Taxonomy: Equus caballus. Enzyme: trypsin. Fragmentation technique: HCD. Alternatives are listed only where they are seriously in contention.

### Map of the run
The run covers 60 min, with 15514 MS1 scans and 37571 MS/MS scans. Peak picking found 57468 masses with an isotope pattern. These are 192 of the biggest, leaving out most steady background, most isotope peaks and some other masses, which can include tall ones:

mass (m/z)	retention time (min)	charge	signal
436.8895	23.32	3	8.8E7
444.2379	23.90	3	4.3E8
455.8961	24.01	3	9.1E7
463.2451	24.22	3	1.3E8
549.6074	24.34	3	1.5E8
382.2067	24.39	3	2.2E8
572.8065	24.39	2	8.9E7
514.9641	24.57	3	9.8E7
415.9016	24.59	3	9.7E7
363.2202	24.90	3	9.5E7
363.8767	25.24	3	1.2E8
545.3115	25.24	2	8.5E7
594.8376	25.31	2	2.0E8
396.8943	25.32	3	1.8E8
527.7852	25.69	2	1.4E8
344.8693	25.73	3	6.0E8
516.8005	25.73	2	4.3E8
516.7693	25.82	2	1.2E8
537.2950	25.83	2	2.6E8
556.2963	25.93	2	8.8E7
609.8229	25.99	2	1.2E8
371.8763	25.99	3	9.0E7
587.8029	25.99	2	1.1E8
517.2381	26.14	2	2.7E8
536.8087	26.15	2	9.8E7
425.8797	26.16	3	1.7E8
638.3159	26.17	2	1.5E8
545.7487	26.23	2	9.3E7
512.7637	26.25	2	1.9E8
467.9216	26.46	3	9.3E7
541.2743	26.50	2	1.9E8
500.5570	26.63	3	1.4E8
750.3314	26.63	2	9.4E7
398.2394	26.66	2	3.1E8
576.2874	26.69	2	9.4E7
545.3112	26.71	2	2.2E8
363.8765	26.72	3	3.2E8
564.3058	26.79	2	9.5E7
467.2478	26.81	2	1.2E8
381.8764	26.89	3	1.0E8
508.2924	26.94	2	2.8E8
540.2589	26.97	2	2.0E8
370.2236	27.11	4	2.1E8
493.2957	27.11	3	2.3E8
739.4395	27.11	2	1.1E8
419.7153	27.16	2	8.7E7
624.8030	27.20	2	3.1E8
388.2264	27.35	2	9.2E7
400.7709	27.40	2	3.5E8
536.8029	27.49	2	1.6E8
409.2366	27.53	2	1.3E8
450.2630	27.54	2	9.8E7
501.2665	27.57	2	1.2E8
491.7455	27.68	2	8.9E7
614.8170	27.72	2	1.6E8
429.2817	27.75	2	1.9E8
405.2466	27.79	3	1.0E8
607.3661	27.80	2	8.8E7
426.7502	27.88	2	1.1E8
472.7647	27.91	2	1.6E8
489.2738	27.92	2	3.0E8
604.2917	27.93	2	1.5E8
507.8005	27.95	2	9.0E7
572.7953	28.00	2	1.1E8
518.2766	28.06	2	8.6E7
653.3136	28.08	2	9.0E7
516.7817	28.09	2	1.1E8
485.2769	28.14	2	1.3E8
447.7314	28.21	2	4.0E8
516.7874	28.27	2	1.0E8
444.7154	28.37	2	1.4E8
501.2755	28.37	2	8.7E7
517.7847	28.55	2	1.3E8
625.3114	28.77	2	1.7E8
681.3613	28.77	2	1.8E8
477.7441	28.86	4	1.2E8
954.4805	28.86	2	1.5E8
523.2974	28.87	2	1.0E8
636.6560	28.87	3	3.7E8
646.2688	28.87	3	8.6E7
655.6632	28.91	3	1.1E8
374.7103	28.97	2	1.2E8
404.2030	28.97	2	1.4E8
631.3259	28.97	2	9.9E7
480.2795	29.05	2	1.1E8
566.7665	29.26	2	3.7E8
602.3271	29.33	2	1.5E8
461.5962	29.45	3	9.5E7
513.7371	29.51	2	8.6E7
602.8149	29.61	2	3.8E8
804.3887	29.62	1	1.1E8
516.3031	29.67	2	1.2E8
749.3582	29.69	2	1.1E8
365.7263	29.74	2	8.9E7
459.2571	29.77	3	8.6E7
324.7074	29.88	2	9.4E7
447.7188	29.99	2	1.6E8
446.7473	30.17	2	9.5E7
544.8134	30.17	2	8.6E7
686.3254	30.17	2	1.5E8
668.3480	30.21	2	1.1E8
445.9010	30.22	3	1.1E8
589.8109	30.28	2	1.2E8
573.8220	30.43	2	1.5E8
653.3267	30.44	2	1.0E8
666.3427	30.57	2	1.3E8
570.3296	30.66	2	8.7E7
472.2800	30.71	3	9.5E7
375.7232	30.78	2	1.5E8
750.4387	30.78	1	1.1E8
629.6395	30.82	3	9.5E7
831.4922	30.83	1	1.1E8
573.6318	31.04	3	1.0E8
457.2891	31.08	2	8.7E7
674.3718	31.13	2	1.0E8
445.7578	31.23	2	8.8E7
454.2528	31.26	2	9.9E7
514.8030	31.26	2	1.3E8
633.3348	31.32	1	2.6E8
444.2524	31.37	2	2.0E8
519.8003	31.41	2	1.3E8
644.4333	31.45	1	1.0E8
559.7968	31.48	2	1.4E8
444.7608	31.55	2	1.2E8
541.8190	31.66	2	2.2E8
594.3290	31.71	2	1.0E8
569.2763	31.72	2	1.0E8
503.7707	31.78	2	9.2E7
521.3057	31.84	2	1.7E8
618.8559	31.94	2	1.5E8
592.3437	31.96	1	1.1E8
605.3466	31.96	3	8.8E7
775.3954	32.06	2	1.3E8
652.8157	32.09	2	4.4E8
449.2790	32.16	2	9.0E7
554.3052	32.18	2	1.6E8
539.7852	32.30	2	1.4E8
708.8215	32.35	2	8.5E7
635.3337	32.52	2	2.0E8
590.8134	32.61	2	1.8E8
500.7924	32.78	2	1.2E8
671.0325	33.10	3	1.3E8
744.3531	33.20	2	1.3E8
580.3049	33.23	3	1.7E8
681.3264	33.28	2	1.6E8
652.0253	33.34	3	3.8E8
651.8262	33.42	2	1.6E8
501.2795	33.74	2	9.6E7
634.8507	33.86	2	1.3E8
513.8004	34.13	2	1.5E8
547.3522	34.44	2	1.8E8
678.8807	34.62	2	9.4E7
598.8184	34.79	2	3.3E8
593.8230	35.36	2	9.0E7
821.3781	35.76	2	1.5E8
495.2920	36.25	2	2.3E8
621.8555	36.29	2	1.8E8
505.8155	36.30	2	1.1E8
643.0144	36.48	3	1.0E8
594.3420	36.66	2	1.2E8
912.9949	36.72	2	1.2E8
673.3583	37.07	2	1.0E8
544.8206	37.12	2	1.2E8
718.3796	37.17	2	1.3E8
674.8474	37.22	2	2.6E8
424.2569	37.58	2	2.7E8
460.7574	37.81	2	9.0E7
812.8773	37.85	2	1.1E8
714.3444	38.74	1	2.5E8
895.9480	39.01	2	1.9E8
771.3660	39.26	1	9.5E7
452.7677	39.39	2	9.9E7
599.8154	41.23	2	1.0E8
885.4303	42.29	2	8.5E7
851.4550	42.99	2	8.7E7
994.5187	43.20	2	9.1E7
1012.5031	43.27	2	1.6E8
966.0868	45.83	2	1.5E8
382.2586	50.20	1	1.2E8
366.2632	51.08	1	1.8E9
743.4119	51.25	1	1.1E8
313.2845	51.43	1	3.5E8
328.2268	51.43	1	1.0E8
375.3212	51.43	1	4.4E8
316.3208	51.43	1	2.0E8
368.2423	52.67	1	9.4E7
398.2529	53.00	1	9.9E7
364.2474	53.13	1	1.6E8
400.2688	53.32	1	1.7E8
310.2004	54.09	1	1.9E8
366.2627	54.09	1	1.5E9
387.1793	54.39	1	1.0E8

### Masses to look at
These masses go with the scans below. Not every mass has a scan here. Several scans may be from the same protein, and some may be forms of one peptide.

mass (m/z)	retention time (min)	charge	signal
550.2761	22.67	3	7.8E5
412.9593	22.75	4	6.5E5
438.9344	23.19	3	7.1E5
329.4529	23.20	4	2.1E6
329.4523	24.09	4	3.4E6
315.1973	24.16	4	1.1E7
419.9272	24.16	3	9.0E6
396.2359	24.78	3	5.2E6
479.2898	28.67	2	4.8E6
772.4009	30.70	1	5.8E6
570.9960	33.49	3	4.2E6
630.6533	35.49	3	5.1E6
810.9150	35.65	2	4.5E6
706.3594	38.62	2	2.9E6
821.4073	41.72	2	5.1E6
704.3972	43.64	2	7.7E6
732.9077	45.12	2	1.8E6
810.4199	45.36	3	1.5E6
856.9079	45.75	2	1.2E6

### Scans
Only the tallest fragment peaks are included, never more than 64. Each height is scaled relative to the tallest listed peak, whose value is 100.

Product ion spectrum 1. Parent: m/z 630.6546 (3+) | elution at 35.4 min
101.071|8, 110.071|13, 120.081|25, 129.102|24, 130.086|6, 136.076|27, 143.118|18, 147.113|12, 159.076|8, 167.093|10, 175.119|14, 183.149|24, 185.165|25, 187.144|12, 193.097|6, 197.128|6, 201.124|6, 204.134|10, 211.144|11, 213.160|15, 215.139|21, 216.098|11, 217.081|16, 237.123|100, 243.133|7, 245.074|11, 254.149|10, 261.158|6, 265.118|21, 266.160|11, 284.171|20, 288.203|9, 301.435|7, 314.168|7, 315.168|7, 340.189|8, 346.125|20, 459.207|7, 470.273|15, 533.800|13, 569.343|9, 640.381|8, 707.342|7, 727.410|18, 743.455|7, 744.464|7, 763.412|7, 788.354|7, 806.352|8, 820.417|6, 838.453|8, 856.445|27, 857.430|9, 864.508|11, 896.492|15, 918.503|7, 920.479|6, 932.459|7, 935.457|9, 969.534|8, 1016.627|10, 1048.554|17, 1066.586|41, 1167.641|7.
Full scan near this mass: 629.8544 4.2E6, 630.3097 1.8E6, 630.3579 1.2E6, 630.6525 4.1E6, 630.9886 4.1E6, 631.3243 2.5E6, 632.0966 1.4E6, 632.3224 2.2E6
Candidate peptides:
  TYTDELTPIESAVSVHK [near certain]
Protein: NADH dehydrogenase [ubiquinone] iron-sulfur protein 3, mitochondrial (NDUFS3, A0A5F5PRK6)
Fragment assignments:
237.123 a2
1066.586 y10
136.076 imm Y
856.445 y8
129.102 y1-H2O
183.149 int. PI-CO
215.139 int. LT
265.118 b2
346.125 int. TDE
284.171 y2
727.410 y7
217.081 int. TD
470.273 y4
533.800 y10++
110.071 imm H
187.144 int. LT-CO
147.113 y1
211.144 int. PI
266.160 y2-H2O
569.343 y5
340.189 int. PIE
806.352 b7-H2O
969.534 y9
640.381 y6
838.453 y8-H2O
159.076 int. SA
459.207 int. TDEL
1167.641 y11
243.133 int. EL
197.128 int. LT-H2O
130.086 y1-NH3

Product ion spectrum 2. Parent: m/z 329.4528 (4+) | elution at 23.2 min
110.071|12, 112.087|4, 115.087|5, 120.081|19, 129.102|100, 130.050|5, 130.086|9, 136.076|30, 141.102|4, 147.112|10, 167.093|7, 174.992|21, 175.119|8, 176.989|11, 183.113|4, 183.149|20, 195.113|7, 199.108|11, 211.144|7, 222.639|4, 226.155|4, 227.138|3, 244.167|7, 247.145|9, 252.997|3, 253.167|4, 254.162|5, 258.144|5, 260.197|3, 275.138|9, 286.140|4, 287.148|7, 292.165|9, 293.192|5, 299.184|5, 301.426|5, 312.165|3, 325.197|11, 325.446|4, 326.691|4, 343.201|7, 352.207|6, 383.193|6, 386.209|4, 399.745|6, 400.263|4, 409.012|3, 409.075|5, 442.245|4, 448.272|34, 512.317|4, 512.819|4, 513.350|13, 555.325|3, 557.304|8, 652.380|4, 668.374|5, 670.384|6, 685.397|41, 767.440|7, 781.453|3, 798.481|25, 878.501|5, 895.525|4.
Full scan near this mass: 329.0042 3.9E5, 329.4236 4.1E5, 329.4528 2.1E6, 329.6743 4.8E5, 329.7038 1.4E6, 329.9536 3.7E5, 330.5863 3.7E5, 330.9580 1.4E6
Candidate peptides:
  KYKPLD[Carbamidomethyl]LRPK [very likely]
Protein: Large ribosomal subunit protein uL29 (RPL35, A0A9L0S7Z8)
Fragment assignments:
129.102 y1-H2O
685.397 y5
448.272 y7++
136.076 imm Y
798.481 y6
513.350 y4
325.197 precursor-NH3++++
147.112 y1
130.086 y1-NH3
275.138 b2-NH3
292.165 b2
343.201 y5++
244.167 y2
383.193 int. PLD[Carbamidomethyl]
399.745 y6++
299.184 y7+++
668.374 y5-NH3
878.501 y7-NH3
226.155 y2-H2O
512.819 y8++ M+1
112.087 imm R-NH3
512.317 y8++
652.380 int. PLD[Carbamidomethyl]LR
400.263 y3
895.525 y7
325.446 precursor-NH3++++ M+1
781.453 y6-NH3
227.138 y2-NH3
555.325 int. LD[Carbamidomethyl]LR

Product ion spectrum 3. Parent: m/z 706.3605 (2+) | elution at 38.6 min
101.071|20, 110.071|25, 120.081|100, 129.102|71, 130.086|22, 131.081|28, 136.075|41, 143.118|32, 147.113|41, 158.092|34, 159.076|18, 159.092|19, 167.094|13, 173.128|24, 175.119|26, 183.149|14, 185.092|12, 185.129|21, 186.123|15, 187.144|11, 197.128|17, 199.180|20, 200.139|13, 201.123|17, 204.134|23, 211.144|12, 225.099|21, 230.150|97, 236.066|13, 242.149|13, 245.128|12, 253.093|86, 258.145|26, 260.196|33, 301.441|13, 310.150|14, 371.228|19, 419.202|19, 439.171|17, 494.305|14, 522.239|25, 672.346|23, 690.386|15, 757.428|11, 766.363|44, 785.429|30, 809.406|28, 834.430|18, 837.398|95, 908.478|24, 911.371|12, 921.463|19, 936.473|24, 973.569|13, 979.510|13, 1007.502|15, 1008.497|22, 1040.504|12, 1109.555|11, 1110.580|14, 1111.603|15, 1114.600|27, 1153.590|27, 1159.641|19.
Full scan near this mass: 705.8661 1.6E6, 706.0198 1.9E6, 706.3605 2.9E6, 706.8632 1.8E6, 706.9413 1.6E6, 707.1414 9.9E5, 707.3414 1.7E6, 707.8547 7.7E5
Candidate peptides:
  DHWETELLQLK [near certain]
Protein: Calcium-binding and coiled-coil domain-containing protein 2 (CALCOCO2, A0A5F5Q1K7)
Fragment assignments:
253.093 b2
129.102 y1-H2O
147.113 y1
260.196 y2
110.071 imm H
130.086 y1-NH3
225.099 a2
101.071 imm Q
1159.641 y9
159.092 imm W
371.228 y3-NH3
439.171 b3

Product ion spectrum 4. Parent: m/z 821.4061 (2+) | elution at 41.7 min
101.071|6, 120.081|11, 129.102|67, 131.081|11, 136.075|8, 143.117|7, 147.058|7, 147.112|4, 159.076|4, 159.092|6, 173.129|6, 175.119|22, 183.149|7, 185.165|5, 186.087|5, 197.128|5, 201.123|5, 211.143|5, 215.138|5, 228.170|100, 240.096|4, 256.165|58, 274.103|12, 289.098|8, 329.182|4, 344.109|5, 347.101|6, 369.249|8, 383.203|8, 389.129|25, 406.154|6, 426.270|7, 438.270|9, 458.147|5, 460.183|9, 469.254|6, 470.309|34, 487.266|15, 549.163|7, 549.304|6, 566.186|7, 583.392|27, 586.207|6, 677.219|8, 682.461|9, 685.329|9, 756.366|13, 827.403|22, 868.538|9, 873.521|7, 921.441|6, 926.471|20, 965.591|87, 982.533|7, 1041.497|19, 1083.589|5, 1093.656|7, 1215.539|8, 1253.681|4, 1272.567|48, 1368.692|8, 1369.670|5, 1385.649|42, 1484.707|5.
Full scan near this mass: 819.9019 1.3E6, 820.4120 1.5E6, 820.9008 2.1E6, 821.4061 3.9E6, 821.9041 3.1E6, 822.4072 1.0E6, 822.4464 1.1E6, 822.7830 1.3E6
Candidate peptides:
  [Carbamidomethyl]-TDDC[Carbamidomethyl]QPWVLPVVR [likely]
  TD[Carbamidomethyl]DC[Carbamidomethyl]QPWVLPVVR [long shot]
Localization is not certain.
Protein: Aspartate aminotransferase, cytoplasmic (GOT1, P08906)
Fragment assignments for the leading candidate:
965.591 y8
470.309 y4
583.392 y5
389.129 b3
175.119 y1
274.103 b2
131.081 a1
682.461 y6
868.538 y7
677.219 b5
549.163 b4
1093.656 y9
101.071 imm Q
159.092 imm W
1253.681 y10
159.076 b1

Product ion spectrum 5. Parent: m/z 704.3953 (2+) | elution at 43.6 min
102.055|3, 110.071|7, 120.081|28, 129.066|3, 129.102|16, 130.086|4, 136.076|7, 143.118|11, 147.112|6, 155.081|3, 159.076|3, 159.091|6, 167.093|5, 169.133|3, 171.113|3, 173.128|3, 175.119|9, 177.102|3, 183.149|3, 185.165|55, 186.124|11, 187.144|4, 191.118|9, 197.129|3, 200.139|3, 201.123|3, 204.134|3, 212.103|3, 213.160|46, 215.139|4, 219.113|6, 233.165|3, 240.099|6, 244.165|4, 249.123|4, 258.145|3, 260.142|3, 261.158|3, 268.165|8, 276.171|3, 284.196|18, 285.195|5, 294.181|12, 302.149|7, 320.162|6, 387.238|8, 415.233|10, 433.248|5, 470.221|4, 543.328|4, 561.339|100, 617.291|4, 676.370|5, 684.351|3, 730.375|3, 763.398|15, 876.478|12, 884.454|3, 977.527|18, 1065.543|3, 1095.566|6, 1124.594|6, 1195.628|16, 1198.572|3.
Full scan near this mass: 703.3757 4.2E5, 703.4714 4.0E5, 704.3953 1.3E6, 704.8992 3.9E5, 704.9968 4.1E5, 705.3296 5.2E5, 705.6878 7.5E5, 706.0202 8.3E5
Candidate peptides:
  IVAFTLSDPGLFK [near certain]
Protein: Aspartate aminotransferase, cytoplasmic (GOT1, P08906)
Fragment assignments:
561.339 y5
185.165 a2
213.160 b2
120.081 imm F
284.196 b3
977.527 y9
129.102 y1-H2O
1195.628 y11
763.398 y7
294.181 y2
876.478 y8
143.118 int. VA-CO
415.233 int. PGLF
191.118 int. AF-CO
268.165 int. PGL
302.149 int. AFT-H2O
1124.594 y10
147.112 y1
320.162 int. AFT
219.113 int. AF
676.370 y6
249.123 int. FT
215.139 int. TL
130.086 y1-NH3
187.144 int. TL-CO
155.081 int. PG
171.113 int. VA
233.165 int. LF-CO
261.158 int. LF
201.123 int. LS
276.171 y2-H2O
197.129 int. TL-H2O
173.128 int. LS-CO

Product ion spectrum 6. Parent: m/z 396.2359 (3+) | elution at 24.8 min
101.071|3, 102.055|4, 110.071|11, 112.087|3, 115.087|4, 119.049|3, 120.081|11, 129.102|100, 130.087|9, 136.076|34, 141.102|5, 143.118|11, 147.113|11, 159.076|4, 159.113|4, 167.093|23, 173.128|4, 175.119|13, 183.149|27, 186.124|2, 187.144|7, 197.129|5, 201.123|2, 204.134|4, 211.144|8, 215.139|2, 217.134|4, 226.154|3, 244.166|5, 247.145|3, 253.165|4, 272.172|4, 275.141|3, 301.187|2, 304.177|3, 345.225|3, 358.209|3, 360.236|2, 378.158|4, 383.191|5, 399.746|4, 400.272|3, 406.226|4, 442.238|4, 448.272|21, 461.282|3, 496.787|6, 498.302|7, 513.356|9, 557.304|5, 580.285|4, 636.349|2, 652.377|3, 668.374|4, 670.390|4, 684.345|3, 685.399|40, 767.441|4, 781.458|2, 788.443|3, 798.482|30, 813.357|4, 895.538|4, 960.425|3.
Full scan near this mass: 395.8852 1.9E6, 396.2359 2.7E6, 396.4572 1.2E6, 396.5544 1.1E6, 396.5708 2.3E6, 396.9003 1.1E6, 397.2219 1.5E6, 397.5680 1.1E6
Against scan 2, the neutral mass is about 128.10 Da lighter. Recurring here: that scan's y1, y2, y4, y5, y6, y6++, y7 and y7++.
Candidate peptides:
  YKPLD[Carbamidomethyl]LRPK [very likely]
Protein: Large ribosomal subunit protein uL29 (RPL35, A0A9L0S7Z8)
Fragment assignments:
129.102 y1-H2O
685.399 y5
136.076 imm Y
798.482 y6
448.272 y7++
147.113 y1
130.087 y1-NH3
513.356 y4
244.166 y2
383.191 int. PLD[Carbamidomethyl]
895.538 y7
668.374 y5-NH3
442.238 int. D[Carbamidomethyl]LR
399.746 y6++
112.087 imm R-NH3
275.141 b2-NH3
226.154 y2-H2O
652.377 int. PLD[Carbamidomethyl]LR
781.458 y6-NH3

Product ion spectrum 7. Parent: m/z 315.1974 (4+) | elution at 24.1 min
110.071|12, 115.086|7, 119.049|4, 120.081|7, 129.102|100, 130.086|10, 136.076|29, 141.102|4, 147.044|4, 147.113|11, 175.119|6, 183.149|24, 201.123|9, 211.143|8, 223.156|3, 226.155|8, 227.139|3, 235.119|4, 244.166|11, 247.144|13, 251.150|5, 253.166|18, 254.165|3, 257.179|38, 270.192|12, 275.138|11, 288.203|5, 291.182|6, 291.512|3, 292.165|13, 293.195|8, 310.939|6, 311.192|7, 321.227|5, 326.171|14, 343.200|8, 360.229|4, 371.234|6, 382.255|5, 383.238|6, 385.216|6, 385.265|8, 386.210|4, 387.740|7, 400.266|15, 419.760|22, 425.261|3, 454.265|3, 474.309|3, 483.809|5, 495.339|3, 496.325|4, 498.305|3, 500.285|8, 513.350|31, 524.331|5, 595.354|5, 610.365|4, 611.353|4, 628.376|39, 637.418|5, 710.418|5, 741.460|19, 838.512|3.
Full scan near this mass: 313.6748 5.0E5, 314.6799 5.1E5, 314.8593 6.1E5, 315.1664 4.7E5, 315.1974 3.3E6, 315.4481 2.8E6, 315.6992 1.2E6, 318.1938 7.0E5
Compared with scan 2, the neutral mass is about 57.02 Da lighter. Recurring here: scan 2's b2, y1, y2, y3 and y4. Shifted by that mass, divided by the ion's charge: that scan's y5 to 628.376, y6 to 741.460, y6++ to 371.234, y7 to 838.512, y7++ to 419.760.
Candidate peptides:
  KYKPLDLRPK [near certain]
Protein: Large ribosomal subunit protein uL29 (RPL35, A0A9L0S7Z8)
Fragment assignments:
129.102 y1-H2O
628.376 y5
257.179 y4++
513.350 y4
136.076 imm Y
183.149 int. PL-CO
419.760 y7++
741.460 y6
400.266 y3
326.171 int. PLD
292.165 b2
270.192 int. LR
275.138 b2-NH3
244.166 y2
147.113 y1
130.086 y1-NH3
226.155 y2-H2O
211.143 int. PL
500.285 b4-NH3
311.192 precursor-NH3++++ M+1
310.939 precursor-NH3++++
383.238 y3-NH3
371.234 y6++
385.216 int. DLR
483.809 y8++
382.255 y3-H2O
595.354 int. PLDLR
496.325 y4-NH3
611.353 y5-NH3
610.365 y5-H2O
838.512 y7
227.139 y2-NH3
495.339 y4-H2O
454.265 int. KPLD
498.305 int. LDLR

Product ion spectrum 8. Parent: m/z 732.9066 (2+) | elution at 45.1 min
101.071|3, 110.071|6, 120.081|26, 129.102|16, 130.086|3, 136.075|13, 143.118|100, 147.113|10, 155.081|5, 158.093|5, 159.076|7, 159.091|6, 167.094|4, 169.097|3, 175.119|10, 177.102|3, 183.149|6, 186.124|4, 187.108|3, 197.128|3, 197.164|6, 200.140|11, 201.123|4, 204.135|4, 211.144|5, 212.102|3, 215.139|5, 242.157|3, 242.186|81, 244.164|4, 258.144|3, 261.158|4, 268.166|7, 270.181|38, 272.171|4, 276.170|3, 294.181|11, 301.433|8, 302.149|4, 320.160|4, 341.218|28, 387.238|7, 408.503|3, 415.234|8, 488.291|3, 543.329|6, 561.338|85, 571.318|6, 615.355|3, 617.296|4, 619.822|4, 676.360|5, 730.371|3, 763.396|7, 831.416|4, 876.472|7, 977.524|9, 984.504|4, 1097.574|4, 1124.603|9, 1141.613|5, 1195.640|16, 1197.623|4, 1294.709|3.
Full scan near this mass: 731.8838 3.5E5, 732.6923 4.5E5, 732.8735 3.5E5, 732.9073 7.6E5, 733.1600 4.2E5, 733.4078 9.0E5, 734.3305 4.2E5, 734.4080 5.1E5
Against scan 5, this peptide measures about 57.02 Da heavier. The peaks in common include that scan's y2, y5, y6, y7, y8, y9, y10 and y11. Moved by the same mass: scan 5's b2 to 270.181, b3 to 341.218.
Candidate peptides:
  [Carbamidomethyl]-IVAFTLSDPGLFK [very likely]
Protein: Aspartate aminotransferase, cytoplasmic (GOT1, P08906)
Fragment assignments:
143.118 a1
561.338 y5
242.186 a2
270.181 b2
341.218 b3
120.081 imm F
1195.640 y11
129.102 y1-H2O
294.181 y2
147.113 y1
1124.603 y10
977.524 y9
415.234 int. PGLF
268.166 int. PGL
876.472 y8
763.396 y7
571.318 b5-H2O
676.360 y6
215.139 int. TL
155.081 int. PG
201.123 int. LS
320.160 int. AFT
261.158 int. LF
302.149 int. AFT-H2O
197.128 int. TL-H2O
488.291 b4
130.086 y1-NH3
1294.709 y12
276.170 y2-H2O

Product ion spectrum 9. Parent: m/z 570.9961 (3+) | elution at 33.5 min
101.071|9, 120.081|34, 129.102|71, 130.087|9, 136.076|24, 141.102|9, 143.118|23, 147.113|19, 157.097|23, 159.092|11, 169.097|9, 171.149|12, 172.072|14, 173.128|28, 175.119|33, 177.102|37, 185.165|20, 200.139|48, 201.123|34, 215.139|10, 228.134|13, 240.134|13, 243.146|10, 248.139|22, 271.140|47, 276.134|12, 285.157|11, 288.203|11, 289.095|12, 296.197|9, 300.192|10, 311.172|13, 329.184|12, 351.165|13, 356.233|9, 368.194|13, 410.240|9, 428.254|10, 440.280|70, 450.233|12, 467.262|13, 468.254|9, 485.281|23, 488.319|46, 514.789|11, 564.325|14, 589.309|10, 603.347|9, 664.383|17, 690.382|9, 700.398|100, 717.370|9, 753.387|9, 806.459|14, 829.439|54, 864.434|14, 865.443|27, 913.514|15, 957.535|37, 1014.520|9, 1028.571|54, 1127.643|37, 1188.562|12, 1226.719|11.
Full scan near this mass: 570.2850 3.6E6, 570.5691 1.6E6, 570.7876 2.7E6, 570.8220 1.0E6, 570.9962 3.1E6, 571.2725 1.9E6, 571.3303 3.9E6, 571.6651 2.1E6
Candidate peptides:
  VGNLTVVAKEPDSILR [near certain]
Protein: Aspartate aminotransferase, cytoplasmic (GOT1, P08906)
Fragment assignments:
700.398 y6
129.102 a2
1028.571 y9
829.439 y7
200.139 int. AK
271.140 b3
488.319 y4
1127.643 y10
957.535 y8
201.123 int. TV
175.119 y1
173.128 int. TV-CO
157.097 b2
664.383 y12++
172.072 int. GN
564.325 y10++
806.459 y15++
228.134 int. NL
311.172 int. NLT-H2O
467.262 b5-H2O
329.184 int. NLT
1226.719 y11
514.789 y9++
285.157 int. GNL
288.203 y2
428.254 int. NLTV
243.146 a3
215.139 int. LT
300.192 int. TVV
603.347 y5

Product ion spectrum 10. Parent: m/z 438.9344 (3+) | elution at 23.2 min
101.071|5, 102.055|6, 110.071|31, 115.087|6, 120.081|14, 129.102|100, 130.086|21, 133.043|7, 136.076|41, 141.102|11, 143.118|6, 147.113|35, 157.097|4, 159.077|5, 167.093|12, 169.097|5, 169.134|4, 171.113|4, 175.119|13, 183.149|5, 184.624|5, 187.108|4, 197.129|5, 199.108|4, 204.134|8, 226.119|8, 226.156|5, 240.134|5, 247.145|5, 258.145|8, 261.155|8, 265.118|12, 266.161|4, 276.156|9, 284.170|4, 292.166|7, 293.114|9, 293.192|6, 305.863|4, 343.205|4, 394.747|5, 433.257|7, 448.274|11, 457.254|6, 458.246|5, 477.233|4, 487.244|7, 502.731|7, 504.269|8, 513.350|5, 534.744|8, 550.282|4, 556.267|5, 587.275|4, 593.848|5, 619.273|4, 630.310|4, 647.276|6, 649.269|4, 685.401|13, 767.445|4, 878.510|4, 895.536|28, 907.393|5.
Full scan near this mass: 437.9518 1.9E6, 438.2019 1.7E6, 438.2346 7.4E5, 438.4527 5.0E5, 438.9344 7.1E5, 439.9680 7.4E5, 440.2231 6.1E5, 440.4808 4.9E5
Same neutral mass as scan 2, in a different charge state and at about the same time. Recurring here: that scan's b2, y1, y4, y5, y5++, y7 and y7++.
Candidate peptides:
  KYKPLD[Carbamidomethyl]LRPK [very likely]
Protein: Large ribosomal subunit protein uL29 (RPL35, A0A9L0S7Z8)
Fragment assignments:
129.102 y1-H2O
136.076 imm Y
147.113 y1
895.536 y7
130.086 y1-NH3
685.401 y5
448.274 y7++
433.257 precursor-NH3+++
292.166 b2
226.156 y2-H2O
513.350 y4
593.848 y9++
343.205 y5++
878.510 y7-NH3

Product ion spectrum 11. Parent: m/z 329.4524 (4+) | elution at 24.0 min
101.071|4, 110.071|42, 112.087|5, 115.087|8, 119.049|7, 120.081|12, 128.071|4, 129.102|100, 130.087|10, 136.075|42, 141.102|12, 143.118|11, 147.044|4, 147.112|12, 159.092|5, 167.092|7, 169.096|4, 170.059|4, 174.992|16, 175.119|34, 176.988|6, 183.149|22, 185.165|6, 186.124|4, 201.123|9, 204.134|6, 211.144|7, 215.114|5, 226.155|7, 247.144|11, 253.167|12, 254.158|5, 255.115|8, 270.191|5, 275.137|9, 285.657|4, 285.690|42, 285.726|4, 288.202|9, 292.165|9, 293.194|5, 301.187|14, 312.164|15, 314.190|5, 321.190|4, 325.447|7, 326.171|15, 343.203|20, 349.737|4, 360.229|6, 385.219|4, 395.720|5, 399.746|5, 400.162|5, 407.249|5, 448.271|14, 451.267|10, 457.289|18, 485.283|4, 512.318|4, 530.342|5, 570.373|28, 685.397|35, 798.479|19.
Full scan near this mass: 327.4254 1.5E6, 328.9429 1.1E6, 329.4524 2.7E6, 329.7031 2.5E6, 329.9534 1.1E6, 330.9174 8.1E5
Candidate peptides: not identified

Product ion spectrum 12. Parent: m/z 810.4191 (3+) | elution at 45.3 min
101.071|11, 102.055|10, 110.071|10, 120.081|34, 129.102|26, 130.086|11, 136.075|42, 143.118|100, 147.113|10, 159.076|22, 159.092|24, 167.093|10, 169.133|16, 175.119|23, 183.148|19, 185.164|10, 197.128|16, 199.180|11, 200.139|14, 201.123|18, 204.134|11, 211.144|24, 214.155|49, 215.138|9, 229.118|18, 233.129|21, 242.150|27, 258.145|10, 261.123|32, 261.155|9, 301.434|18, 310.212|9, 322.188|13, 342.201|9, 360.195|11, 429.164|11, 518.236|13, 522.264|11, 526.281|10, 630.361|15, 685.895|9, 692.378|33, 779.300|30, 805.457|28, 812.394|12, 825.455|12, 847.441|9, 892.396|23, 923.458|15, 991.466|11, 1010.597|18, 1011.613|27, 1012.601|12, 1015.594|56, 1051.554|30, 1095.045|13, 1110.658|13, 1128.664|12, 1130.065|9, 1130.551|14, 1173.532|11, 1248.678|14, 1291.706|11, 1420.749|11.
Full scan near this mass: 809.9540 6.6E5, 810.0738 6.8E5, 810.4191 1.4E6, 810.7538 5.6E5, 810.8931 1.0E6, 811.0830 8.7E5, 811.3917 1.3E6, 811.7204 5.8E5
Candidate peptides:
  [Carbamidomethyl]-IANDSSLNHEYLPILGLAEFR [long shot]
Protein: Aspartate aminotransferase, cytoplasmic (GOT1, P08906) (or a close relative), if the peptide is right
Fragment assignments:
143.118 a1
1015.594 y9
214.155 a2
136.075 imm Y
120.081 imm F
692.378 y6
805.457 y7
242.150 b2
175.119 y1
1110.658 y10-H2O
322.188 y2
1128.664 y10
522.264 y4
991.466 b9-H2O
110.071 imm H
102.055 imm E
1130.065 y20++

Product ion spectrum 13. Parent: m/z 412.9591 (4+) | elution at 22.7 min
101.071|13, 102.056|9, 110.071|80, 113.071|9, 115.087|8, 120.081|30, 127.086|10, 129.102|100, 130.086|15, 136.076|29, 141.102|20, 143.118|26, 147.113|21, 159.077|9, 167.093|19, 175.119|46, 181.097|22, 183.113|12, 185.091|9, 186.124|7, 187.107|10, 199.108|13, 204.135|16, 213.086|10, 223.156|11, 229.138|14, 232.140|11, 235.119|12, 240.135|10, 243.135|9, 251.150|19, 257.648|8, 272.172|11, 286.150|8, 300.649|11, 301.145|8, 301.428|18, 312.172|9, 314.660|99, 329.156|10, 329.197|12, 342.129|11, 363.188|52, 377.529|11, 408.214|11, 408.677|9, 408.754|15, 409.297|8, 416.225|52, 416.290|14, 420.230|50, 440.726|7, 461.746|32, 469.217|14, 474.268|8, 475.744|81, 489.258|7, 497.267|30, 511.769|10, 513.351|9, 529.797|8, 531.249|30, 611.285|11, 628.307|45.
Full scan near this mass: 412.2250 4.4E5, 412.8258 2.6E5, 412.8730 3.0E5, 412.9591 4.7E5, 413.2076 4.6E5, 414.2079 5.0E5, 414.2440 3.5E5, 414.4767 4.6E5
Candidate peptides:
  RREEGPPQAPDSPGR [near certain]
Protein: Structural maintenance of chromosomes protein (SMC4, A0A9L0RBG1)
Fragment assignments:
314.660 b5++
475.744 b8++
363.188 b6++
416.225 y4
175.119 y1
628.307 b5
531.249 y5
101.071 imm Q
329.197 y3
611.285 b5-NH3
232.140 y2
102.056 imm E
312.172 y3-NH3
286.150 b4++

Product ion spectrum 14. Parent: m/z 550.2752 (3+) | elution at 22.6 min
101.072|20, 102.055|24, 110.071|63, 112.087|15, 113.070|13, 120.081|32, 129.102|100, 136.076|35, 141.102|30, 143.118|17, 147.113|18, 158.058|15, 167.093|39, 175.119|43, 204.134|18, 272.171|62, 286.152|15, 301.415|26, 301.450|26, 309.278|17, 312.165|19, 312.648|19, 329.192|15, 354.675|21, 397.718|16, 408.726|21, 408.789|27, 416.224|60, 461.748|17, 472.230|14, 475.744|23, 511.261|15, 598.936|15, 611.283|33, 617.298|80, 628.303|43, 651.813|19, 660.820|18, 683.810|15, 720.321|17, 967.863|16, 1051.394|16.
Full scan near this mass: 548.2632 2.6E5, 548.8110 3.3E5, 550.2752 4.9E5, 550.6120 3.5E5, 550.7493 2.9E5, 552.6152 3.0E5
Same neutral mass as scan 13, at another charge and at about the same time. Recurring here: that scan's b4++, b8++, y1, y3 and y4.
Candidate peptides:
  RREEGPPQAPDSPGR [very likely]
Protein: Structural maintenance of chromosomes protein (SMC4, A0A9L0RBG1)
Fragment assignments:
617.298 b11++
416.224 y4
175.119 y1
628.303 y6
611.283 b5-NH3
102.055 imm E
475.744 b8++
354.675 b6-NH3++
101.072 imm Q
651.813 b12-H2O++
312.165 y3-NH3
660.820 b12++
112.087 imm R-NH3
511.261 b9++
329.192 y3
286.152 b4++

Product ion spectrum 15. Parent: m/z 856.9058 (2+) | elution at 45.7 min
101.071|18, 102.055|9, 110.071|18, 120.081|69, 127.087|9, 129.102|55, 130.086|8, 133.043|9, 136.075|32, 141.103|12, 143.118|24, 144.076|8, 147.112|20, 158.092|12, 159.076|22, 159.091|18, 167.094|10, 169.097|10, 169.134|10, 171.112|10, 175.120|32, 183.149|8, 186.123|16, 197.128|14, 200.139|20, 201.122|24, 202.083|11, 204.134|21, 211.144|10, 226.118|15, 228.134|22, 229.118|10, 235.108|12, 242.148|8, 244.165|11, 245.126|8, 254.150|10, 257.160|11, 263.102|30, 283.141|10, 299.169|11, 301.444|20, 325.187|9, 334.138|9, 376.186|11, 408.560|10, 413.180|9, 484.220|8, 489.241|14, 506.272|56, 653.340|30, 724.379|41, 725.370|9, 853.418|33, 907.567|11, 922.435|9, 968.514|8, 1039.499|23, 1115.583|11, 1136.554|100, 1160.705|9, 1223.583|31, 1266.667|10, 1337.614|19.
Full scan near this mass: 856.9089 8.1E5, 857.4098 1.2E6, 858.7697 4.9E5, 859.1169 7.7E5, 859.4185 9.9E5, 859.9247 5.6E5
Candidate peptides:
  FDLNSPWEAFPAYR [near certain]
Protein: NADH dehydrogenase [ubiquinone] iron-sulfur protein 3, mitochondrial (NDUFS3, A0A5F5PRK6)
Fragment assignments:
1136.554 y9
120.081 imm F
506.272 y4
724.379 y6
853.418 y7
175.120 y1
136.075 imm Y
1223.583 y10
653.340 y5
263.102 b2
201.122 int. DL-CO
1039.499 y8
228.134 int. LN
200.139 int. LN-CO
159.091 imm W
489.241 y4-NH3
141.103 int. PA-CO
235.108 a2
158.092 y1-NH3
202.083 int. NS
376.186 b3
169.097 int. PA
229.118 int. DL
102.055 imm E
413.180 int. PWE
484.220 int. PWEA
245.126 int. FP

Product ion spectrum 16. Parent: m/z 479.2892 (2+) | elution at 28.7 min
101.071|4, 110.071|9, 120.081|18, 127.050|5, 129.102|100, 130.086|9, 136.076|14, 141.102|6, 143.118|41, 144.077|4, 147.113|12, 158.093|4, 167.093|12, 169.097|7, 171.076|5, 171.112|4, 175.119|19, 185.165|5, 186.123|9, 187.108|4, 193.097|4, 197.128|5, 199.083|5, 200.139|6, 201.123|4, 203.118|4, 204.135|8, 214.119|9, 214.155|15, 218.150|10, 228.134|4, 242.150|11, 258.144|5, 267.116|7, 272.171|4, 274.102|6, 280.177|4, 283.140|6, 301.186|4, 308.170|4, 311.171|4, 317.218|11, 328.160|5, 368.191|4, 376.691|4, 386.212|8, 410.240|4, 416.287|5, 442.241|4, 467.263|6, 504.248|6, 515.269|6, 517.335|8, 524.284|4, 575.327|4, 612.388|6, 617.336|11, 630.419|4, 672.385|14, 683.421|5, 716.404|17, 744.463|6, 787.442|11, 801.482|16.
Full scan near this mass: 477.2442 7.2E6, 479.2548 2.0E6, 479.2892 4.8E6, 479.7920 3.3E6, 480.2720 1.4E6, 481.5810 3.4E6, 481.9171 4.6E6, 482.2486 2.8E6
Candidate peptides:
  [Carbamidomethyl]-VGNLTVVAK [very likely]
Protein: Aspartate aminotransferase, cytoplasmic (GOT1, P08906)
Fragment assignments:
129.102 a1
801.482 y8
147.113 y1
317.218 y3
218.150 y2
214.119 b2
186.123 a2
130.086 y1-NH3
517.335 y5
200.139 y2-H2O
744.463 y7
416.287 y4
328.160 b3
630.419 y6
201.123 y2-NH3
524.284 b5-H2O

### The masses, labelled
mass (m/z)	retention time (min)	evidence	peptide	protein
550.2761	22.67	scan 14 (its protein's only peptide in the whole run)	RREEGPPQAPDSPGR	SMC4 (rests on one peptide)
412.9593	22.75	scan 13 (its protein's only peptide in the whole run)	RREEGPPQAPDSPGR	SMC4 (rests on one peptide)
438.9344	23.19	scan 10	KYKPLD[Carbamidomethyl]LRPK	RPL35
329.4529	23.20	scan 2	KYKPLD[Carbamidomethyl]LRPK	RPL35
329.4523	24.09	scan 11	unlabelled	-
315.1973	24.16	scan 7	KYKPLDLRPK	RPL35
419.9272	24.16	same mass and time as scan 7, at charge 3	KYKPLDLRPK	RPL35
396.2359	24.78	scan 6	YKPLD[Carbamidomethyl]LRPK	RPL35
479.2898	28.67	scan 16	[Carbamidomethyl]-VGNLTVVAK	GOT1
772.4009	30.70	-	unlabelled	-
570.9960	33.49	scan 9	VGNLTVVAKEPDSILR	GOT1
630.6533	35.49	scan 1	TYTDELTPIESAVSVHK	NDUFS3
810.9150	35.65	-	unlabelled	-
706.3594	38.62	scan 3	DHWETELLQLK	CALCOCO2
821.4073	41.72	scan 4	[Carbamidomethyl]-TDDC[Carbamidomethyl]QPWVLPVVR (site uncertain)	GOT1
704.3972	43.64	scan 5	IVAFTLSDPGLFK	GOT1
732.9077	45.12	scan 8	[Carbamidomethyl]-IVAFTLSDPGLFK	GOT1
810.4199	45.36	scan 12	[Carbamidomethyl]-IANDSSLNHEYLPILGLAEFR (only a guess)	GOT1 (or a close relative), if the peptide is right
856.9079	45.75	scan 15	FDLNSPWEAFPAYR	NDUFS3

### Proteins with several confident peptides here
- Scans 1 and 15: 2 peptides of NADH dehydrogenase [ubiquinone] iron-sulfur protein 3, mitochondrial (NDUFS3, A0A5F5PRK6). These scans cover residues 245-261 and 333-346 of its 364 residues.
- Scans 2, 6, 7 and 10: 2 peptides of Large ribosomal subunit protein uL29 (RPL35, A0A9L0S7Z8). These scans cover residues 103-112 of its 149 residues.
- Scans 4, 5, 8, 9 and 16: 4 peptides of Aspartate aminotransferase, cytoplasmic (GOT1, P08906). These scans cover residues 43-55, 268-283 and 306-318 of its 413 residues. Scan 12 may belong here too.